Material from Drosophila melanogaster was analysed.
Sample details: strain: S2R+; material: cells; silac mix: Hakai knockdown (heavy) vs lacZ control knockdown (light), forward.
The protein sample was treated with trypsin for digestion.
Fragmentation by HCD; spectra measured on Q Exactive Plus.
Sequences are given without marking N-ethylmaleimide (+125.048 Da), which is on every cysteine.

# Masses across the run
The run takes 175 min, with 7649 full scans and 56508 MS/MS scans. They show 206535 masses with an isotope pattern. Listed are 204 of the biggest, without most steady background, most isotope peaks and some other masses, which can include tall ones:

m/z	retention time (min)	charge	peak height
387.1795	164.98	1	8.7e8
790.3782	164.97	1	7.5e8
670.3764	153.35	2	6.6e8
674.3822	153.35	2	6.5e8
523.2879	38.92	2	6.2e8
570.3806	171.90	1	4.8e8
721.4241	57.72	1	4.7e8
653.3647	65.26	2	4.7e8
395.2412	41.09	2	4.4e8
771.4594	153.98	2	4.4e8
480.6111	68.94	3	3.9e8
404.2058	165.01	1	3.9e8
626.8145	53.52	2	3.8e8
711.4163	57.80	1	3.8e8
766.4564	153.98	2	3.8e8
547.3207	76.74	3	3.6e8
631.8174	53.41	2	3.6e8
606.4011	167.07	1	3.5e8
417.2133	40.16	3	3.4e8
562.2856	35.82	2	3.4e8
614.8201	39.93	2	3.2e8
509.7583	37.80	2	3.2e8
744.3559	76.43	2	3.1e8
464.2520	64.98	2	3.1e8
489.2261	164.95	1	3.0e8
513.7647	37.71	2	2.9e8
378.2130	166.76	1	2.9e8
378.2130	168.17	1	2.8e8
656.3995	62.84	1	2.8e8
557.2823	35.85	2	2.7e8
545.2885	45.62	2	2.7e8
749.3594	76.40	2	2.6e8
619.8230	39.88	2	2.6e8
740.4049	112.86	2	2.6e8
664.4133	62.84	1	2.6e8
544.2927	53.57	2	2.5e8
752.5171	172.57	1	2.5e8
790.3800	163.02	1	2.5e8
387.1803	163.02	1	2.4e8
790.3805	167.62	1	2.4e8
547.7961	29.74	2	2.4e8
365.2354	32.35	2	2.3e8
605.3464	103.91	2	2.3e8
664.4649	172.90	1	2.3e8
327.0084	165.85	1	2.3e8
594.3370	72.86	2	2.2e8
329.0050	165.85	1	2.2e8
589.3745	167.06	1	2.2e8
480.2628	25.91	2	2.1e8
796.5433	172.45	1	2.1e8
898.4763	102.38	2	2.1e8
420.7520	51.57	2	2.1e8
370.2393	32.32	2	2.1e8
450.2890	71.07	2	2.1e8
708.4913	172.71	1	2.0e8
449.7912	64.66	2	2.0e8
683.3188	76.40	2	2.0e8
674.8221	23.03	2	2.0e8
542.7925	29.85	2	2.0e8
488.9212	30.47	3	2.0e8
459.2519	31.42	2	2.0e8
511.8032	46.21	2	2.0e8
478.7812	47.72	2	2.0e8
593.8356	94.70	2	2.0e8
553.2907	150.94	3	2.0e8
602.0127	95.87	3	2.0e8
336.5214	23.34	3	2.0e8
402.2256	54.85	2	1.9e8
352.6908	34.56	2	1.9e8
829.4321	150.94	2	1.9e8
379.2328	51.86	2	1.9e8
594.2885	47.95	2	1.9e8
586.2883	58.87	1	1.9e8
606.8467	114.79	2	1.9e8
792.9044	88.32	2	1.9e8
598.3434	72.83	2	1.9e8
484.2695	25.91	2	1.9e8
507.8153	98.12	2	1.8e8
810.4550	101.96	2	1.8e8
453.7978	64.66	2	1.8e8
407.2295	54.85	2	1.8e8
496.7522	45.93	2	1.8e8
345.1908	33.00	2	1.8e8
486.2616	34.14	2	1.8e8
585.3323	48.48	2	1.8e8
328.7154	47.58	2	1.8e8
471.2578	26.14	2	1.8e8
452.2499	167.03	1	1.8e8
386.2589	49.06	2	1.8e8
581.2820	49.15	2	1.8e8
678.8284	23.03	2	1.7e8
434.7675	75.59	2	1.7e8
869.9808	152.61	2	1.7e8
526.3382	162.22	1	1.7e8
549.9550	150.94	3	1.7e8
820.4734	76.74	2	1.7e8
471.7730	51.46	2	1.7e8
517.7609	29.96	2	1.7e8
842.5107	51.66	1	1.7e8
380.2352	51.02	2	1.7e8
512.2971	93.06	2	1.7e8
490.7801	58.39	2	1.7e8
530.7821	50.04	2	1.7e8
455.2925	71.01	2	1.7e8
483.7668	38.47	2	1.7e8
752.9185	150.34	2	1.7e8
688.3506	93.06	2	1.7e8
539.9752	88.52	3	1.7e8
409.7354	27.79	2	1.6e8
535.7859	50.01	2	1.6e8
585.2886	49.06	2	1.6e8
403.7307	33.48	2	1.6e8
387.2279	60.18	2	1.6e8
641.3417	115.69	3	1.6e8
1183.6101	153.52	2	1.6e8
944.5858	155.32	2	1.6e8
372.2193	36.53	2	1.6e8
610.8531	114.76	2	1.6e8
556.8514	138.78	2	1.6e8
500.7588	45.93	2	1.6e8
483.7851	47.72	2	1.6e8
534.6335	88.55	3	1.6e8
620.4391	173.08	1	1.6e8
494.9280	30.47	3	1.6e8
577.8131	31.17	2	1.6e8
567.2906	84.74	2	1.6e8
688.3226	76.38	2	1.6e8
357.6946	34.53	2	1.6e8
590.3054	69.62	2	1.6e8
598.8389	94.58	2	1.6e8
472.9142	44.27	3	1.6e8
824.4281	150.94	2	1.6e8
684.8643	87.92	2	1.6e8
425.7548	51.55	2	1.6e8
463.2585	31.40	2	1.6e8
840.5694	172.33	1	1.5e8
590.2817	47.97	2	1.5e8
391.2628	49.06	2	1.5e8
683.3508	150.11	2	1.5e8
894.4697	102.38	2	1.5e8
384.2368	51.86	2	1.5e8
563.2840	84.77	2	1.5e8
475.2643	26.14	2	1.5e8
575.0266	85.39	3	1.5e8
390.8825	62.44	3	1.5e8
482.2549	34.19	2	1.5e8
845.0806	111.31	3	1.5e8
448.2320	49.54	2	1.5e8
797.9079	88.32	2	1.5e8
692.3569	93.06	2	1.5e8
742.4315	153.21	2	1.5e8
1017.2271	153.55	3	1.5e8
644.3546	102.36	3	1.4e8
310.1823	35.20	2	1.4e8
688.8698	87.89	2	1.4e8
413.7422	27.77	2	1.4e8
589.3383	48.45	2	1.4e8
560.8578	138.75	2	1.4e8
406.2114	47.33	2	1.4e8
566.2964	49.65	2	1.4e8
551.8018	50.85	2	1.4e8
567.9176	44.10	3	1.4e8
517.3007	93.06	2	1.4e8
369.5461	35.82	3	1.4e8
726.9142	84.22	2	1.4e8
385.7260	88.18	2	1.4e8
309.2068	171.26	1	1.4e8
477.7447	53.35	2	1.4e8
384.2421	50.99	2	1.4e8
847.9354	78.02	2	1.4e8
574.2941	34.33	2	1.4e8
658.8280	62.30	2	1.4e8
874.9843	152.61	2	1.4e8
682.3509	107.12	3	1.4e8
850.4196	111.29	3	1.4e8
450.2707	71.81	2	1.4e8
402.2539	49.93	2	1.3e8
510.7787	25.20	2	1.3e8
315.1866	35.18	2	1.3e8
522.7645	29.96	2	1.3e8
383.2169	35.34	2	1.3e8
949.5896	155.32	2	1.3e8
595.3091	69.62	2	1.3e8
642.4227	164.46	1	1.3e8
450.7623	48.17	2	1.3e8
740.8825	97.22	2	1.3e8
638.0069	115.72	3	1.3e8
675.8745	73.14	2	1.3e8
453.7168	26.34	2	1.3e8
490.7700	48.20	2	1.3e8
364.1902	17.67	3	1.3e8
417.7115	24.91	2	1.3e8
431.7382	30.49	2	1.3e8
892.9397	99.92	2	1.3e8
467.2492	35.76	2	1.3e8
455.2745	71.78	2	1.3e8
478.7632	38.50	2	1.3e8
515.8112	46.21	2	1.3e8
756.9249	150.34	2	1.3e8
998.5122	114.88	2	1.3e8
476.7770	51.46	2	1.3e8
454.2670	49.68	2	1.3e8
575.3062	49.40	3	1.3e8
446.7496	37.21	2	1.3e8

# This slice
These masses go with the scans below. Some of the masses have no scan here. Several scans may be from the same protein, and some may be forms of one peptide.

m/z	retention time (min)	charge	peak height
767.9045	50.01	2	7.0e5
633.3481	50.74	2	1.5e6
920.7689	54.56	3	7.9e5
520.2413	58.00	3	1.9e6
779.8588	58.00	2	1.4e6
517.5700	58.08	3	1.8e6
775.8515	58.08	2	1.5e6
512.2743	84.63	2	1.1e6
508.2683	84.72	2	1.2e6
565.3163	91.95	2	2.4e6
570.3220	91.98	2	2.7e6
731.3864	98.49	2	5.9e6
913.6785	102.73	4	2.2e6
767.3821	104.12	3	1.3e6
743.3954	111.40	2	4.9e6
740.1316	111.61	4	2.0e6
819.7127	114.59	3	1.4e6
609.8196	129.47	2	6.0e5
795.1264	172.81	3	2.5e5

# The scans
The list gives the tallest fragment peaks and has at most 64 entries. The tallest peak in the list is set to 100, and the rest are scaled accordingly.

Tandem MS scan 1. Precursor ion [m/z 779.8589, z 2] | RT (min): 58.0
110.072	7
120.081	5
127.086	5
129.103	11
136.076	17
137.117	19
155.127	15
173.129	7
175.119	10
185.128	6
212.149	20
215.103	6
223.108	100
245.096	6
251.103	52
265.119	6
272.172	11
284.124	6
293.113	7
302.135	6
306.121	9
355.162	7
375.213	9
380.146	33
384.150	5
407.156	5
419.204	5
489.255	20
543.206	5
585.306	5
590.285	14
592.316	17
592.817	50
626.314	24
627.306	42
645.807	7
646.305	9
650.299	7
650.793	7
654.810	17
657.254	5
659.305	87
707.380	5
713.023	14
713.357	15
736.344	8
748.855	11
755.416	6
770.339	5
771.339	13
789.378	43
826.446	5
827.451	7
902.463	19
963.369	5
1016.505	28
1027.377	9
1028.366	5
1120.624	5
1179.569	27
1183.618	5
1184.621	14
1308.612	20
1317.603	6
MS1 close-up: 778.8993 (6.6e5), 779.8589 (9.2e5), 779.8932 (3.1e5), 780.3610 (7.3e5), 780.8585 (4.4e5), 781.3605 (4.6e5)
Sequence: SYEYNIYHNYGK(+8) (high, 99%)
Protein: DNA primase large subunit (Prim2, Q9VPH2)
Peaks accounted for: 155.127 (y1) | 212.149 (y2) | 375.213 (y3) | 489.255 (y4) | 626.314 (y5) | 789.378 (y6) | 902.463 (y7) | 1016.505 (y8) | 1179.569 (y9) | 590.285 (y9++) | 1308.612 (y10) | 654.810 (y10++) | 736.344 (y11++) | 251.103 (b2) | 380.146 (b3) | 543.206 (b4) | 657.254 (b5) | 770.339 (b6) | 137.117 (y1-H2O) | 645.807 (y10-H2O++) | 223.108 (a2) | 771.339 (precursor-NH3++) | 265.119 (internal-YE-CO) | 293.113 (internal-YE) | 407.156 (internal-EYN) | 110.072 (immonium H) | 136.076 (immonium Y) | 646.305 (y10-H2O++ 13C)

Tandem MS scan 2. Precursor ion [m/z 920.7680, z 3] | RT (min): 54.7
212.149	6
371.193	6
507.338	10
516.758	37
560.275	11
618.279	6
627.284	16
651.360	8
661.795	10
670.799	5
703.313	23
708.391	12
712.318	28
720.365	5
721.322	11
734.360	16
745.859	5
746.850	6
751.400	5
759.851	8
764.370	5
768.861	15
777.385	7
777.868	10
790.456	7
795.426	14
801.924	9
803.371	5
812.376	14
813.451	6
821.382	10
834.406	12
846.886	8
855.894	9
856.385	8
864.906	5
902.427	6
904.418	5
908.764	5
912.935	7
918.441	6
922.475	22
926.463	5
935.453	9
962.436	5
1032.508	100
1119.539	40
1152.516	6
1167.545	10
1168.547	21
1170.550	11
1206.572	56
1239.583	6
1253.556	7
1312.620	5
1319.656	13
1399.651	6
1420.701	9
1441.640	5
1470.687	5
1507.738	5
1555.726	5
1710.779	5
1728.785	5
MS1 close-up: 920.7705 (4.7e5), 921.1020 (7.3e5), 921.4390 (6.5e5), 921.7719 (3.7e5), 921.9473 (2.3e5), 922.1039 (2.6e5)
Sequence: PAHIGGGGSPSSM(ox)TSTLSSPTGGSNSSGLR (fairly high, 90%)
Protein: LD08718p (Regnase-1, Q8T0D9)
Peaks accounted for: 720.365 (y7) | 777.385 (y8) | 834.406 (y9) | 935.453 (y10) | 1032.508 (y11) | 516.758 (y11++) | 1119.539 (y12) | 560.275 (y12++) | 1206.572 (y13) | 1319.656 (y14) | 1420.701 (y15) | 1507.738 (y16) | 734.360 (b9) | 918.441 (b11) | 1152.516 (b13) | 1253.556 (b14) | 627.284 (b14++) | 670.799 (b15++) | 1441.640 (b16) | 721.322 (b16++) | 777.868 (b17++) | 821.382 (b18++) | 1728.785 (b19) | 864.906 (b19++) | 745.859 (y16-NH3++) | 618.279 (b14-H2O++) | 661.795 (b15-H2O++) | 712.318 (b16-H2O++) | 768.861 (b17-H2O++) | 812.376 (b18-H2O++) | 1710.779 (b19-H2O) | 855.894 (b19-H2O++) | 904.418 (b20-H2O++)

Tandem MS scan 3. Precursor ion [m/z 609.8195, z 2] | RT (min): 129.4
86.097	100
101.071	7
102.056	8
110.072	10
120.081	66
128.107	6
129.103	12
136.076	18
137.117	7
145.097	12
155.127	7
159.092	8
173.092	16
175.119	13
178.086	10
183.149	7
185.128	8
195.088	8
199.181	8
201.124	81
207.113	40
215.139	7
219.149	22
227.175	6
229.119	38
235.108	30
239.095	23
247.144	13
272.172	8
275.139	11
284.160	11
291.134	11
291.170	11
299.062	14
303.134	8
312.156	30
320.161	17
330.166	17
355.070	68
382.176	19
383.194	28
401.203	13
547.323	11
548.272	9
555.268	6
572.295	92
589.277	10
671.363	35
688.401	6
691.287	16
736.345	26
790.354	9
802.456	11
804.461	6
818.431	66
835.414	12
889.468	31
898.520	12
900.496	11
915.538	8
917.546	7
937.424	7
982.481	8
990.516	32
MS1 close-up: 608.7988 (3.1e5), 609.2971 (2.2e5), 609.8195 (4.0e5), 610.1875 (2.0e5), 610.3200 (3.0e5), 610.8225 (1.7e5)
Sequence: DITAFVPNWR (high, 99%)
Protein: LD08718p (Regnase-1, Q8T0D9)
Peaks accounted for: 175.119 (y1) | 572.295 (y4) | 671.363 (y5) | 818.431 (y6) | 889.468 (y7) | 990.516 (y8) | 229.119 (b2) | 330.166 (b3) | 401.203 (b4) | 548.272 (b5) | 555.268 (y4-NH3) | 312.156 (b3-H2O) | 383.194 (b4-H2O) | 201.124 (a2) | 145.097 (internal-TA-CO) | 173.092 (internal-TA) | 215.139 (internal-IT) | 219.149 (internal-FV-CO) | 247.144 (internal-FV) | 320.161 (internal-TAF) | 86.097 (immonium L/I) | 120.081 (immonium F) | 159.092 (immonium W)

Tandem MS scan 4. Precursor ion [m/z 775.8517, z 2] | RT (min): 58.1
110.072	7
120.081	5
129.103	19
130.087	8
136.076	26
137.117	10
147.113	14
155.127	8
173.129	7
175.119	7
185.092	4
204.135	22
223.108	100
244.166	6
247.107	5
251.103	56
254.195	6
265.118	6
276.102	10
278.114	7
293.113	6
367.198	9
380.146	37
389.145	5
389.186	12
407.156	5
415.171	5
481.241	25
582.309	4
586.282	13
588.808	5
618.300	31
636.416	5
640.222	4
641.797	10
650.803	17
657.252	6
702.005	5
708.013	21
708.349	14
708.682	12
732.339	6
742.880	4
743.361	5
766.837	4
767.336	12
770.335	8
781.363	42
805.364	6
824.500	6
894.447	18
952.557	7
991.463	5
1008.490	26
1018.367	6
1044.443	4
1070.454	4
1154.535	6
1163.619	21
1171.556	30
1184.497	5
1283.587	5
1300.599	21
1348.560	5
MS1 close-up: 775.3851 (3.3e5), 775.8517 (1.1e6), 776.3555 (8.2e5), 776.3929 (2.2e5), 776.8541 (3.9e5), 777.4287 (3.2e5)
Compared with scan 1, the neutral mass is about 8.01 Da lighter. Recurring here: that scan's b2, b3, b5 and b6. Shifted by that mass: that scan's y1 to 147.113, y2 to 204.135, y3 to 367.198, y4 to 481.241, y5 to 618.300.
Sequence: SYEYNIYHNYGK (high, 99%)
Protein: DNA primase large subunit (Prim2, Q9VPH2)
Peaks accounted for: 147.113 (y1) | 204.135 (y2) | 367.198 (y3) | 481.241 (y4) | 618.300 (y5) | 781.363 (y6) | 894.447 (y7) | 1008.490 (y8) | 1171.556 (y9) | 586.282 (y9++) | 1300.599 (y10) | 650.803 (y10++) | 732.339 (y11++) | 251.103 (b2) | 380.146 (b3) | 657.252 (b5) | 770.335 (b6) | 1070.454 (b8) | 1184.497 (b9) | 129.103 (y1-H2O) | 130.087 (y1-NH3) | 991.463 (y8-NH3) | 1154.535 (y9-NH3) | 641.797 (y10-H2O++) | 640.222 (b5-NH3) | 223.108 (a2) | 767.336 (precursor-NH3++) | 265.118 (internal-YE-CO) | 278.114 (internal-YN) | 293.113 (internal-YE) | 389.145 (internal-EYN-H2O) | 407.156 (internal-EYN) | 415.171 (internal-YHN) | 110.072 (immonium H) | 136.076 (immonium Y)

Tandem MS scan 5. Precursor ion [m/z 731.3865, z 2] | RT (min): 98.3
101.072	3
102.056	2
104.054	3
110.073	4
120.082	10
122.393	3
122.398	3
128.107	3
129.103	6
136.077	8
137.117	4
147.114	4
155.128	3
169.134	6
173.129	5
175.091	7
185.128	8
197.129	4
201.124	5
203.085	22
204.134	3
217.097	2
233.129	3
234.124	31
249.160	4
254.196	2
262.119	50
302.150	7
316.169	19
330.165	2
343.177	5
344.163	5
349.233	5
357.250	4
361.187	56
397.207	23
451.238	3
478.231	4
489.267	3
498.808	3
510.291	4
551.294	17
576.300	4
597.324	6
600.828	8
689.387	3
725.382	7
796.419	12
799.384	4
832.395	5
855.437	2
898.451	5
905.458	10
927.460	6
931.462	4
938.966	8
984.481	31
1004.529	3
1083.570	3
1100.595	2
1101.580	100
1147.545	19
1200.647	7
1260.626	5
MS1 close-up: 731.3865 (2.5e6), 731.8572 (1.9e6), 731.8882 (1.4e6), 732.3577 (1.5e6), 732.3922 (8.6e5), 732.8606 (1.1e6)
Sequence: none found

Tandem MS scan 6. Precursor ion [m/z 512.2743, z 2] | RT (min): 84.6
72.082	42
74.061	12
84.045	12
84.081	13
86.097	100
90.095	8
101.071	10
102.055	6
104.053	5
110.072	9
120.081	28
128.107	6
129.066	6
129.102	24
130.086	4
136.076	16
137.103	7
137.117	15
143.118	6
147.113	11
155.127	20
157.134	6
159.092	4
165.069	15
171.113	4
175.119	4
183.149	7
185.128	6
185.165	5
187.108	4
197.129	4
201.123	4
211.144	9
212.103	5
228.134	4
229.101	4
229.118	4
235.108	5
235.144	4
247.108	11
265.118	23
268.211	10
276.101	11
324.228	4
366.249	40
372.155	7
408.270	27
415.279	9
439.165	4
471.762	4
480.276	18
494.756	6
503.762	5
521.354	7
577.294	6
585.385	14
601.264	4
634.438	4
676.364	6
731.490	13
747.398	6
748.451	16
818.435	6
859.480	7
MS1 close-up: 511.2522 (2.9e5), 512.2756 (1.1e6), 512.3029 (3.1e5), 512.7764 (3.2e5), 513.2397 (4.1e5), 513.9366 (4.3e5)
Sequence: M(ox)QYGLFLK(+8) (high, 98%)
Protein: DNA primase large subunit (Prim2, Q9VPH2)
Peaks accounted for: 155.127 (y1) | 268.211 (y2) | 415.279 (y3) | 585.385 (y5) | 748.451 (y6) | 276.101 (b2) | 439.165 (b3) | 137.117 (y1-H2O) | 859.480 (y7-NH3) | 212.103 (b2-CH4SO) | 480.276 (precursor-CH4SO++) | 503.762 (precursor-NH3++) | 84.045 (immonium Q-NH3) | 86.097 (immonium L/I) | 101.071 (immonium Q) | 104.053 (immonium M) | 120.081 (immonium F) | 136.076 (immonium Y)

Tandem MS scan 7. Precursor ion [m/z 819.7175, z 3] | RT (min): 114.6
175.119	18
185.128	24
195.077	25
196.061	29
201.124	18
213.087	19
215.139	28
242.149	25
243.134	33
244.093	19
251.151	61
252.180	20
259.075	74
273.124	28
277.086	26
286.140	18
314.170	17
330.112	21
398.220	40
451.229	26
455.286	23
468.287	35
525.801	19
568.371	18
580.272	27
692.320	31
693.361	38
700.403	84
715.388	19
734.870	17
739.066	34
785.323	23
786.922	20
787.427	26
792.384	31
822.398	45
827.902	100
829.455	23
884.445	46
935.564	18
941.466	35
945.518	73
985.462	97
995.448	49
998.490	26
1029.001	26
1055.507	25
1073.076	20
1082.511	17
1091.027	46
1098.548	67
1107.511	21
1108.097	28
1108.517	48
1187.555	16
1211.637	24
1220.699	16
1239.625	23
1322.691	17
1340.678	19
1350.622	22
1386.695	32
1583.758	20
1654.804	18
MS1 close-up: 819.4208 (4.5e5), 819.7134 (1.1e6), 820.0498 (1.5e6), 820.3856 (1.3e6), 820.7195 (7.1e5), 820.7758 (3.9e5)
Sequence: EM(ox)ANNNIADQELLYELEHER(+10) (high, 99%)
Protein: LD08718p (Regnase-1, Q8T0D9)
Peaks accounted for: 185.128 (y1) | 314.170 (y2) | 451.229 (y3) | 580.272 (y4) | 693.361 (y5) | 822.398 (y6) | 985.462 (y7) | 1098.548 (y8) | 1211.637 (y9) | 1340.678 (y10) | 734.870 (y11++) | 1583.758 (y12) | 792.384 (y12++) | 1654.804 (y13) | 827.902 (y13++) | 884.445 (y14++) | 941.466 (y15++) | 998.490 (y16++) | 1055.507 (y17++) | 1091.027 (y18++) | 277.086 (b2) | 1082.511 (y18-NH3++) | 213.087 (b2-CH4SO) | 259.075 (b2-H2O) | 330.112 (b3-H2O) | 785.323 (b7-H2O) | 215.139 (internal-EL-CO) | 243.134 (internal-EL) | 244.093 (internal-DQ)

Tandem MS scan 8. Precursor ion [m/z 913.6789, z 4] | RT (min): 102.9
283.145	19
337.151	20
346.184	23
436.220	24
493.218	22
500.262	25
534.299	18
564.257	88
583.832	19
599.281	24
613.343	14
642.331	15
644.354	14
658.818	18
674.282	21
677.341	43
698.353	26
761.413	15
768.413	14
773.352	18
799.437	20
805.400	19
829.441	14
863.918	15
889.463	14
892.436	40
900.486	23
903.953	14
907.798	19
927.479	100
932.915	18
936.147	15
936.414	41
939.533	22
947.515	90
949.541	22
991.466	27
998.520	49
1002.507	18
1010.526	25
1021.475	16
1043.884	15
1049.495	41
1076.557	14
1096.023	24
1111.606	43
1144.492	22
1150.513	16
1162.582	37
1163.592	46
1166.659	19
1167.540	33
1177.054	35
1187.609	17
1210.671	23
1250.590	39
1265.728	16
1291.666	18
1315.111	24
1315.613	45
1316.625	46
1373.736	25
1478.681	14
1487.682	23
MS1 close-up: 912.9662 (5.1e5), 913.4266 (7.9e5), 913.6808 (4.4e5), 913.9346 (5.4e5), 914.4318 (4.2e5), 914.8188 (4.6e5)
Sequence: YFQLTHNSPVEPSINHPNNYFEESQIAM(ox)GNR with an M+2 precursor (fairly high, 90%)
Protein: DNA primase large subunit (Prim2, Q9VPH2)
Peaks accounted for: 346.184 (y3) | 493.218 (y4) | 564.257 (y5) | 677.341 (y6) | 805.400 (y7) | 892.436 (y8) | 1021.475 (y9) | 1150.513 (y10) | 1167.540 (y20++) | 991.466 (b8) | 1316.625 (b11) | 658.818 (b11++) | 1177.054 (b20++) | 1250.590 (b21++) | 1315.111 (b22++) | 500.262 (y5-CH4SO) | 613.343 (y6-CH4SO) | 283.145 (a2) | 1315.613 (b22++ 13C)

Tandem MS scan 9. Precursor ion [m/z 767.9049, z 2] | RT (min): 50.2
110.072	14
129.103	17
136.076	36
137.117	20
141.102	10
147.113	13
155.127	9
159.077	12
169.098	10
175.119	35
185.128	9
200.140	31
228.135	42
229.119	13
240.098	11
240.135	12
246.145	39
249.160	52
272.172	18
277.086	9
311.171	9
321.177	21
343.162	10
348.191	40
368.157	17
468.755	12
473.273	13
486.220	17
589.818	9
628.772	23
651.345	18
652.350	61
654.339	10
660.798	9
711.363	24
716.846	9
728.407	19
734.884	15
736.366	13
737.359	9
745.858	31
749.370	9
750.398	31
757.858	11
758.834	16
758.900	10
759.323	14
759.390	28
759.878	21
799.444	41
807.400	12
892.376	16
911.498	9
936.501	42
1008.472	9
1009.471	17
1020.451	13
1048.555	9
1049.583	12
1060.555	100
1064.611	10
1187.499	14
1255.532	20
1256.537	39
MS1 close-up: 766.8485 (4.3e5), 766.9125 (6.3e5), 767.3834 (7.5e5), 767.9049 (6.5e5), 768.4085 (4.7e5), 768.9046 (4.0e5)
Sequence: INEELHASQQLPR (high, 99%)
Protein: LD08718p (Regnase-1, Q8T0D9)
Peaks accounted for: 175.119 (y1) | 272.172 (y2) | 728.407 (y6) | 799.444 (y7) | 936.501 (y8) | 468.755 (y8++) | 1049.583 (y9) | 589.818 (y10++) | 654.339 (y11++) | 711.363 (y12++) | 228.135 (b2) | 486.220 (b4) | 736.366 (b6) | 807.400 (b7) | 200.140 (a2) | 758.900 (precursor-H2O++) | 759.390 (precursor-NH3++) | 110.072 (immonium H)

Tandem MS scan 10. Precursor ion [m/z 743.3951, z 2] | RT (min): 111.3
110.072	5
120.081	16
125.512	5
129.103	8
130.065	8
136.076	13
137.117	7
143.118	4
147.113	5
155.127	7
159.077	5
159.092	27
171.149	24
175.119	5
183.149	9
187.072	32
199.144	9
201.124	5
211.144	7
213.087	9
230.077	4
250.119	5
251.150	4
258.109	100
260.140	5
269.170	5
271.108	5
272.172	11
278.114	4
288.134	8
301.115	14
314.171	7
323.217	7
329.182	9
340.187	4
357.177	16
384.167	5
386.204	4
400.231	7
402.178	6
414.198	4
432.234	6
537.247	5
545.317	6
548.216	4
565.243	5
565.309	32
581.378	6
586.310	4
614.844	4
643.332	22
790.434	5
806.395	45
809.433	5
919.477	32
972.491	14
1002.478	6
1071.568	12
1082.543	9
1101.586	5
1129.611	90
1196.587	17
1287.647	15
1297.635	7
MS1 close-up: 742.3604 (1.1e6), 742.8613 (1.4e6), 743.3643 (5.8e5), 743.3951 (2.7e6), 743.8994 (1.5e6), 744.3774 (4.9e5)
Sequence: DAAVPIESLDQLSK (fairly high, 90%)
Protein: DNA primase large subunit (Prim2, Q9VPH2)
Peaks accounted for: 147.113 (y1) | 790.434 (y7) | 919.477 (y8) | 1129.611 (y10) | 565.309 (y10++) | 614.844 (y11++) | 187.072 (b2) | 258.109 (b3) | 357.177 (b4) | 129.103 (y1-H2O) | 159.077 (a2) | 329.182 (a4) | 183.149 (internal-PI-CO) | 201.124 (internal-SL) | 211.144 (internal-PI) | 340.187 (internal-PIE)
Probable co-eluting peptide: WTNYIYGWQPR, charge 2, m/z 742.36; its peaks: 175.119 (y1) | 272.172 (y2) | 288.134 (b2) | 400.231 (y3) | 402.178 (b3) | 565.243 (b4) | 586.310 (y4) | 643.332 (y5) | 806.395 (y6) | 1082.543 (y8) | 1196.587 (y9) | 1297.635 (y10)

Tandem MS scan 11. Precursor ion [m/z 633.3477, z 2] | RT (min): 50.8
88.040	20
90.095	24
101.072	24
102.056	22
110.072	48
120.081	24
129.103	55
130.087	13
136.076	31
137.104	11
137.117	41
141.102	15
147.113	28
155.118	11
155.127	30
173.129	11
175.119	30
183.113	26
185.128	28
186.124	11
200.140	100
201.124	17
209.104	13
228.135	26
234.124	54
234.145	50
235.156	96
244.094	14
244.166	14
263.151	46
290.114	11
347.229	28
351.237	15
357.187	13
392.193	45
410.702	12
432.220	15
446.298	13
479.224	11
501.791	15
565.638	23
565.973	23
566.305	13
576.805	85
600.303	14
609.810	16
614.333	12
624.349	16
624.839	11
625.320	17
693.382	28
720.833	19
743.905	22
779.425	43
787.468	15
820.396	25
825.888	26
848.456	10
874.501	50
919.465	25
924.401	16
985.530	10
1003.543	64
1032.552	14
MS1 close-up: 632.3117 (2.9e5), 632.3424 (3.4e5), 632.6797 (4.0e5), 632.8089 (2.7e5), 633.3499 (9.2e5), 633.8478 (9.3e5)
Sequence: unidentified

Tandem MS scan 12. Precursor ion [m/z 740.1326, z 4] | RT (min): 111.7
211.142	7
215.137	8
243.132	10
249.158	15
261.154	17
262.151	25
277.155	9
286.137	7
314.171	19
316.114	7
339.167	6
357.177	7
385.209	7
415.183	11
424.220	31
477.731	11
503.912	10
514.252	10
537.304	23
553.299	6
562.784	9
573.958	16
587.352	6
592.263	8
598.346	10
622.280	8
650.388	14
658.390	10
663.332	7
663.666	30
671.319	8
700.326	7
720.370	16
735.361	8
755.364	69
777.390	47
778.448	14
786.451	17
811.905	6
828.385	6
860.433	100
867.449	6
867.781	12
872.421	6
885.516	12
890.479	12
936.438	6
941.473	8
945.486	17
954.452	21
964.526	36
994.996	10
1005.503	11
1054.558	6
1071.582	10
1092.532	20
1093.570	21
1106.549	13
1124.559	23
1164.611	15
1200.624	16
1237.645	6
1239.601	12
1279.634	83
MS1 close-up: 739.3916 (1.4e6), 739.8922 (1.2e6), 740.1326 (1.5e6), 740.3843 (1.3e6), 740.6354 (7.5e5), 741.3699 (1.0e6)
Sequence: TPSAPVTDQGLGLPLPAHNFAHLSASDSR with an M+1 precursor (high, 99%)
Protein: LD08718p (Regnase-1, Q8T0D9)
Peaks accounted for: 262.151 (y2) | 622.280 (y6) | 735.361 (y7) | 872.421 (y8) | 671.319 (y12++) | 755.364 (y14++) | 503.912 (y14+++) | 811.905 (y15++) | 860.433 (y16++) | 573.958 (y16+++) | 945.486 (y18++) | 867.449 (y25+++) | 286.137 (b3) | 357.177 (b4) | 553.299 (b6) | 954.452 (b10) | 1124.559 (b12) | 1237.645 (b13) | 339.167 (b4-H2O) | 936.438 (b10-H2O) | 1106.549 (b12-H2O) | 867.781 (y25+++ 13C)

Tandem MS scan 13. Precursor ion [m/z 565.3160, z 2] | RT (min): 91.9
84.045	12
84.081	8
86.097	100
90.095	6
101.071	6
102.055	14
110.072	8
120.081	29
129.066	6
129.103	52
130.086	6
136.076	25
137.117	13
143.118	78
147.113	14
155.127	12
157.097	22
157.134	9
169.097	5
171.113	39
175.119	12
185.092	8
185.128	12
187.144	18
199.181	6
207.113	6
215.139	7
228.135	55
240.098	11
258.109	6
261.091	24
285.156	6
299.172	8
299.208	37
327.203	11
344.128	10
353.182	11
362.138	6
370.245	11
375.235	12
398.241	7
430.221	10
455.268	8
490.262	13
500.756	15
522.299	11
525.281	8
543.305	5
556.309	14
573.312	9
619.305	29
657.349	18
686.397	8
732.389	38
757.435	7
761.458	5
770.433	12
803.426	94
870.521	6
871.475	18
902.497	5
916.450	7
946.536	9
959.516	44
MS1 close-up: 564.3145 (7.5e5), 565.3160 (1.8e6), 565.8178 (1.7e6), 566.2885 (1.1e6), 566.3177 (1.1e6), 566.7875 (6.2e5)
Sequence: GIGVALEDSLR (high, 99%)
Protein: DNA primase large subunit (Prim2, Q9VPH2)
Peaks accounted for: 175.119 (y1) | 375.235 (y3) | 490.262 (y4) | 619.305 (y5) | 732.389 (y6) | 803.426 (y7) | 902.497 (y8) | 959.516 (y9) | 171.113 (b2) | 228.135 (b3) | 327.203 (b4) | 398.241 (b5) | 143.118 (a2) | 299.208 (a4) | 370.245 (a5) | 556.309 (precursor-H2O++) | 129.103 (internal-GV-CO) | 157.097 (internal-GV) | 157.134 (internal-AL-CO) | 185.128 (internal-AL) | 84.045 (immonium E-H2O) | 86.097 (immonium L/I) | 102.055 (immonium E)

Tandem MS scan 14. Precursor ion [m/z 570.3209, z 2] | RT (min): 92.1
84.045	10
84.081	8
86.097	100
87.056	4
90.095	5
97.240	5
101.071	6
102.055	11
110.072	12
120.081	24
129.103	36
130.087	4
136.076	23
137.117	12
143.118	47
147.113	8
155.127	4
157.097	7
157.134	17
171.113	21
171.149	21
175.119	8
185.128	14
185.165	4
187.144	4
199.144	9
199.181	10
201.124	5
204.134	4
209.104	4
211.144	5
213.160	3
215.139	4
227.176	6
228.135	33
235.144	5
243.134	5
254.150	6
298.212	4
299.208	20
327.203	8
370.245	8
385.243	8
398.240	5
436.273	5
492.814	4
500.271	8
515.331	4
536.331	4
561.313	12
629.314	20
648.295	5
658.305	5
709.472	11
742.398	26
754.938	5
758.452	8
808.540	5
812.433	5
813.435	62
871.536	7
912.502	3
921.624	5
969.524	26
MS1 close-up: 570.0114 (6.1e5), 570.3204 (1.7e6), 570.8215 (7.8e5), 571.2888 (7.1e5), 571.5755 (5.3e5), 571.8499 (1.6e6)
Compared with scan 13, this peptide measures about 10.01 Da heavier. Recurring here: that scan's b2, b3, b4 and b5. Shifted by that mass: that scan's y1 to 185.128, y3 to 385.243, y4 to 500.271, y5 to 629.314, y6 to 742.398.
Sequence: GIGVALEDSLR(+10) (high, 99%)
Protein: DNA primase large subunit (Prim2, Q9VPH2)
Peaks accounted for: 185.128 (y1) | 298.212 (y2) | 385.243 (y3) | 500.271 (y4) | 629.314 (y5) | 742.398 (y6) | 813.435 (y7) | 912.502 (y8) | 969.524 (y9) | 171.113 (b2) | 228.135 (b3) | 327.203 (b4) | 398.240 (b5) | 143.118 (a2) | 299.208 (a4) | 370.245 (a5) | 561.313 (precursor-H2O++) | 129.103 (internal-GV-CO) | 157.097 (internal-GV) | 201.124 (internal-SL) | 215.139 (internal-LE-CO) | 243.134 (internal-LE) | 84.045 (immonium E-H2O) | 86.097 (immonium L/I) | 102.055 (immonium E)

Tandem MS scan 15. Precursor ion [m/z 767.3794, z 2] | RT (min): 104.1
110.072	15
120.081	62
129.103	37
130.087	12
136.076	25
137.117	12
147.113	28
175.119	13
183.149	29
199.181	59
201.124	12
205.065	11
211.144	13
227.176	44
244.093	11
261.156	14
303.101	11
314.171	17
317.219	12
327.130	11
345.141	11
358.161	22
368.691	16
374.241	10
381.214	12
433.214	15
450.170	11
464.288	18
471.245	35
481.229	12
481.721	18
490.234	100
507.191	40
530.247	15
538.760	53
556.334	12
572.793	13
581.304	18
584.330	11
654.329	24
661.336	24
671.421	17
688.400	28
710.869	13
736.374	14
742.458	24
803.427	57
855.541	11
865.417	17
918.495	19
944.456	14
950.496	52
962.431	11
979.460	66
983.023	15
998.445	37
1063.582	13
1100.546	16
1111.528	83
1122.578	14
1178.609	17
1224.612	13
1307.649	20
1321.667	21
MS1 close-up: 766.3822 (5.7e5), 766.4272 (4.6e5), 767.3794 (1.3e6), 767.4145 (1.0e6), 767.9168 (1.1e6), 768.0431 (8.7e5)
Sequence: no peptide assigned

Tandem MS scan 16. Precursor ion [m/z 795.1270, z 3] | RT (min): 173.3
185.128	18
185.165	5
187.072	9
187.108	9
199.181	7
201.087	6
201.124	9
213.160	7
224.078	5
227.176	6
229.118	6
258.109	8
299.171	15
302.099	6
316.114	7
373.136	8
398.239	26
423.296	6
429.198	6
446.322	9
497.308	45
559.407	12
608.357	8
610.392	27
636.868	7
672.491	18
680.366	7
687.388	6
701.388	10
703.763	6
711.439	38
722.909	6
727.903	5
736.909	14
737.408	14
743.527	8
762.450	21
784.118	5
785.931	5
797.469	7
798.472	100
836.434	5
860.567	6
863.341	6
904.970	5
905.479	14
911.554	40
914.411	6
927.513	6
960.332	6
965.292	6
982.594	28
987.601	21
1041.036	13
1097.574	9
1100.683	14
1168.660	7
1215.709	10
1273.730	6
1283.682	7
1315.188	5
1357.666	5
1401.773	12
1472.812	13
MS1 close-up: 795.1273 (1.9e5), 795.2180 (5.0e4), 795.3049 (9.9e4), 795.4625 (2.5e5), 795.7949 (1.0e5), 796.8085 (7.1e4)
Sequence: not identified

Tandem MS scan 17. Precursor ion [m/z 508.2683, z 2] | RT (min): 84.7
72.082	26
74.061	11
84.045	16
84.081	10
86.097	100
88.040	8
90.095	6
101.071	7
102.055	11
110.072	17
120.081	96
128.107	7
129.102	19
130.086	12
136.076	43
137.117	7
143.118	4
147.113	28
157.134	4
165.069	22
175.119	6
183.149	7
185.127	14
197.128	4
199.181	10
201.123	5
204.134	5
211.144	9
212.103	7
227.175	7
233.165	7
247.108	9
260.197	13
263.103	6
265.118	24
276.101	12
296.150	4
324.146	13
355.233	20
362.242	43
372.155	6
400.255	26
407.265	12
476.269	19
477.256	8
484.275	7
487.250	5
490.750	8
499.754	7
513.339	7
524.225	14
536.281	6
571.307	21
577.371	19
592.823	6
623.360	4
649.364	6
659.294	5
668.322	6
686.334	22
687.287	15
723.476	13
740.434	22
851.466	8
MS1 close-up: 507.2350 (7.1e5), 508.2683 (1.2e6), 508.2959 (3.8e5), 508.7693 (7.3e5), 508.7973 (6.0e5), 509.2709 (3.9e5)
Against scan 6, this peptide measures about 8.01 Da lighter. Shared peaks include scan 6's b2. Shifted by that mass: that scan's y1 to 147.113, y2 to 260.197, y3 to 407.265, y5 to 577.371, y6 to 740.434.
Sequence: M(ox)QYGLFLK (high, 99%)
Protein: DNA primase large subunit (Prim2, Q9VPH2)
Peaks accounted for: 147.113 (y1) | 260.197 (y2) | 407.265 (y3) | 577.371 (y5) | 740.434 (y6) | 276.101 (b2) | 129.102 (y1-H2O) | 130.086 (y1-NH3) | 851.466 (y7-NH3) | 212.103 (b2-CH4SO) | 476.269 (precursor-CH4SO++) | 499.754 (precursor-NH3++) | 84.045 (immonium Q-NH3) | 84.081 (immonium K-NH3) | 86.097 (immonium L/I) | 101.071 (immonium Q) | 120.081 (immonium F) | 136.076 (immonium Y)

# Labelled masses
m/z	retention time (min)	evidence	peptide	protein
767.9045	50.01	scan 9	INEELHASQQLPR	Regnase-1
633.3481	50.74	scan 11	no label	-
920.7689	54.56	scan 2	PAHIGGGGSPSSM(ox)TSTLSSPTGGSNSSGLR	Regnase-1
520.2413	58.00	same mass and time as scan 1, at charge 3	SYEYNIYHNYGK(+8)	Prim2
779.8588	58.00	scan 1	SYEYNIYHNYGK(+8)	Prim2
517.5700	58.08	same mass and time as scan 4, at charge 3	SYEYNIYHNYGK	Prim2
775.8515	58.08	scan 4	SYEYNIYHNYGK	Prim2
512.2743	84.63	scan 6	M(ox)QYGLFLK(+8)	Prim2
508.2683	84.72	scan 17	M(ox)QYGLFLK	Prim2
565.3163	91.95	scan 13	GIGVALEDSLR	Prim2
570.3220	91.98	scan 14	GIGVALEDSLR(+10)	Prim2
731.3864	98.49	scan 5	no label	-
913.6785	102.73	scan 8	YFQLTHNSPVEPSINHPNNYFEESQIAM(ox)GNR with an M+2 precursor	Prim2
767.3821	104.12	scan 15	no label	-
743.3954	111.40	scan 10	DAAVPIESLDQLSK	Prim2
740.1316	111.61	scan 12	TPSAPVTDQGLGLPLPAHNFAHLSASDSR with an M+1 precursor	Regnase-1
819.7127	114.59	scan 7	EM(ox)ANNNIADQELLYELEHER(+10)	Regnase-1
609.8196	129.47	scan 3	DITAFVPNWR	Regnase-1
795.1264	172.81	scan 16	no label	-

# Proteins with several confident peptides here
- Scans 1, 4, 6, 8, 10, 13, 14 and 17: 5 peptides of DNA primase large subunit (Prim2, Q9VPH2). These scans cover residues 279-292, 318-336, 354-365 and 436-466 of its 533 residues.
- Scans 2, 3, 7, 9 and 12: 5 peptides of LD08718p (Regnase-1, Q8T0D9). These scans cover residues 104-133, 171-180, 182-201 and 452-493 of its 540 residues.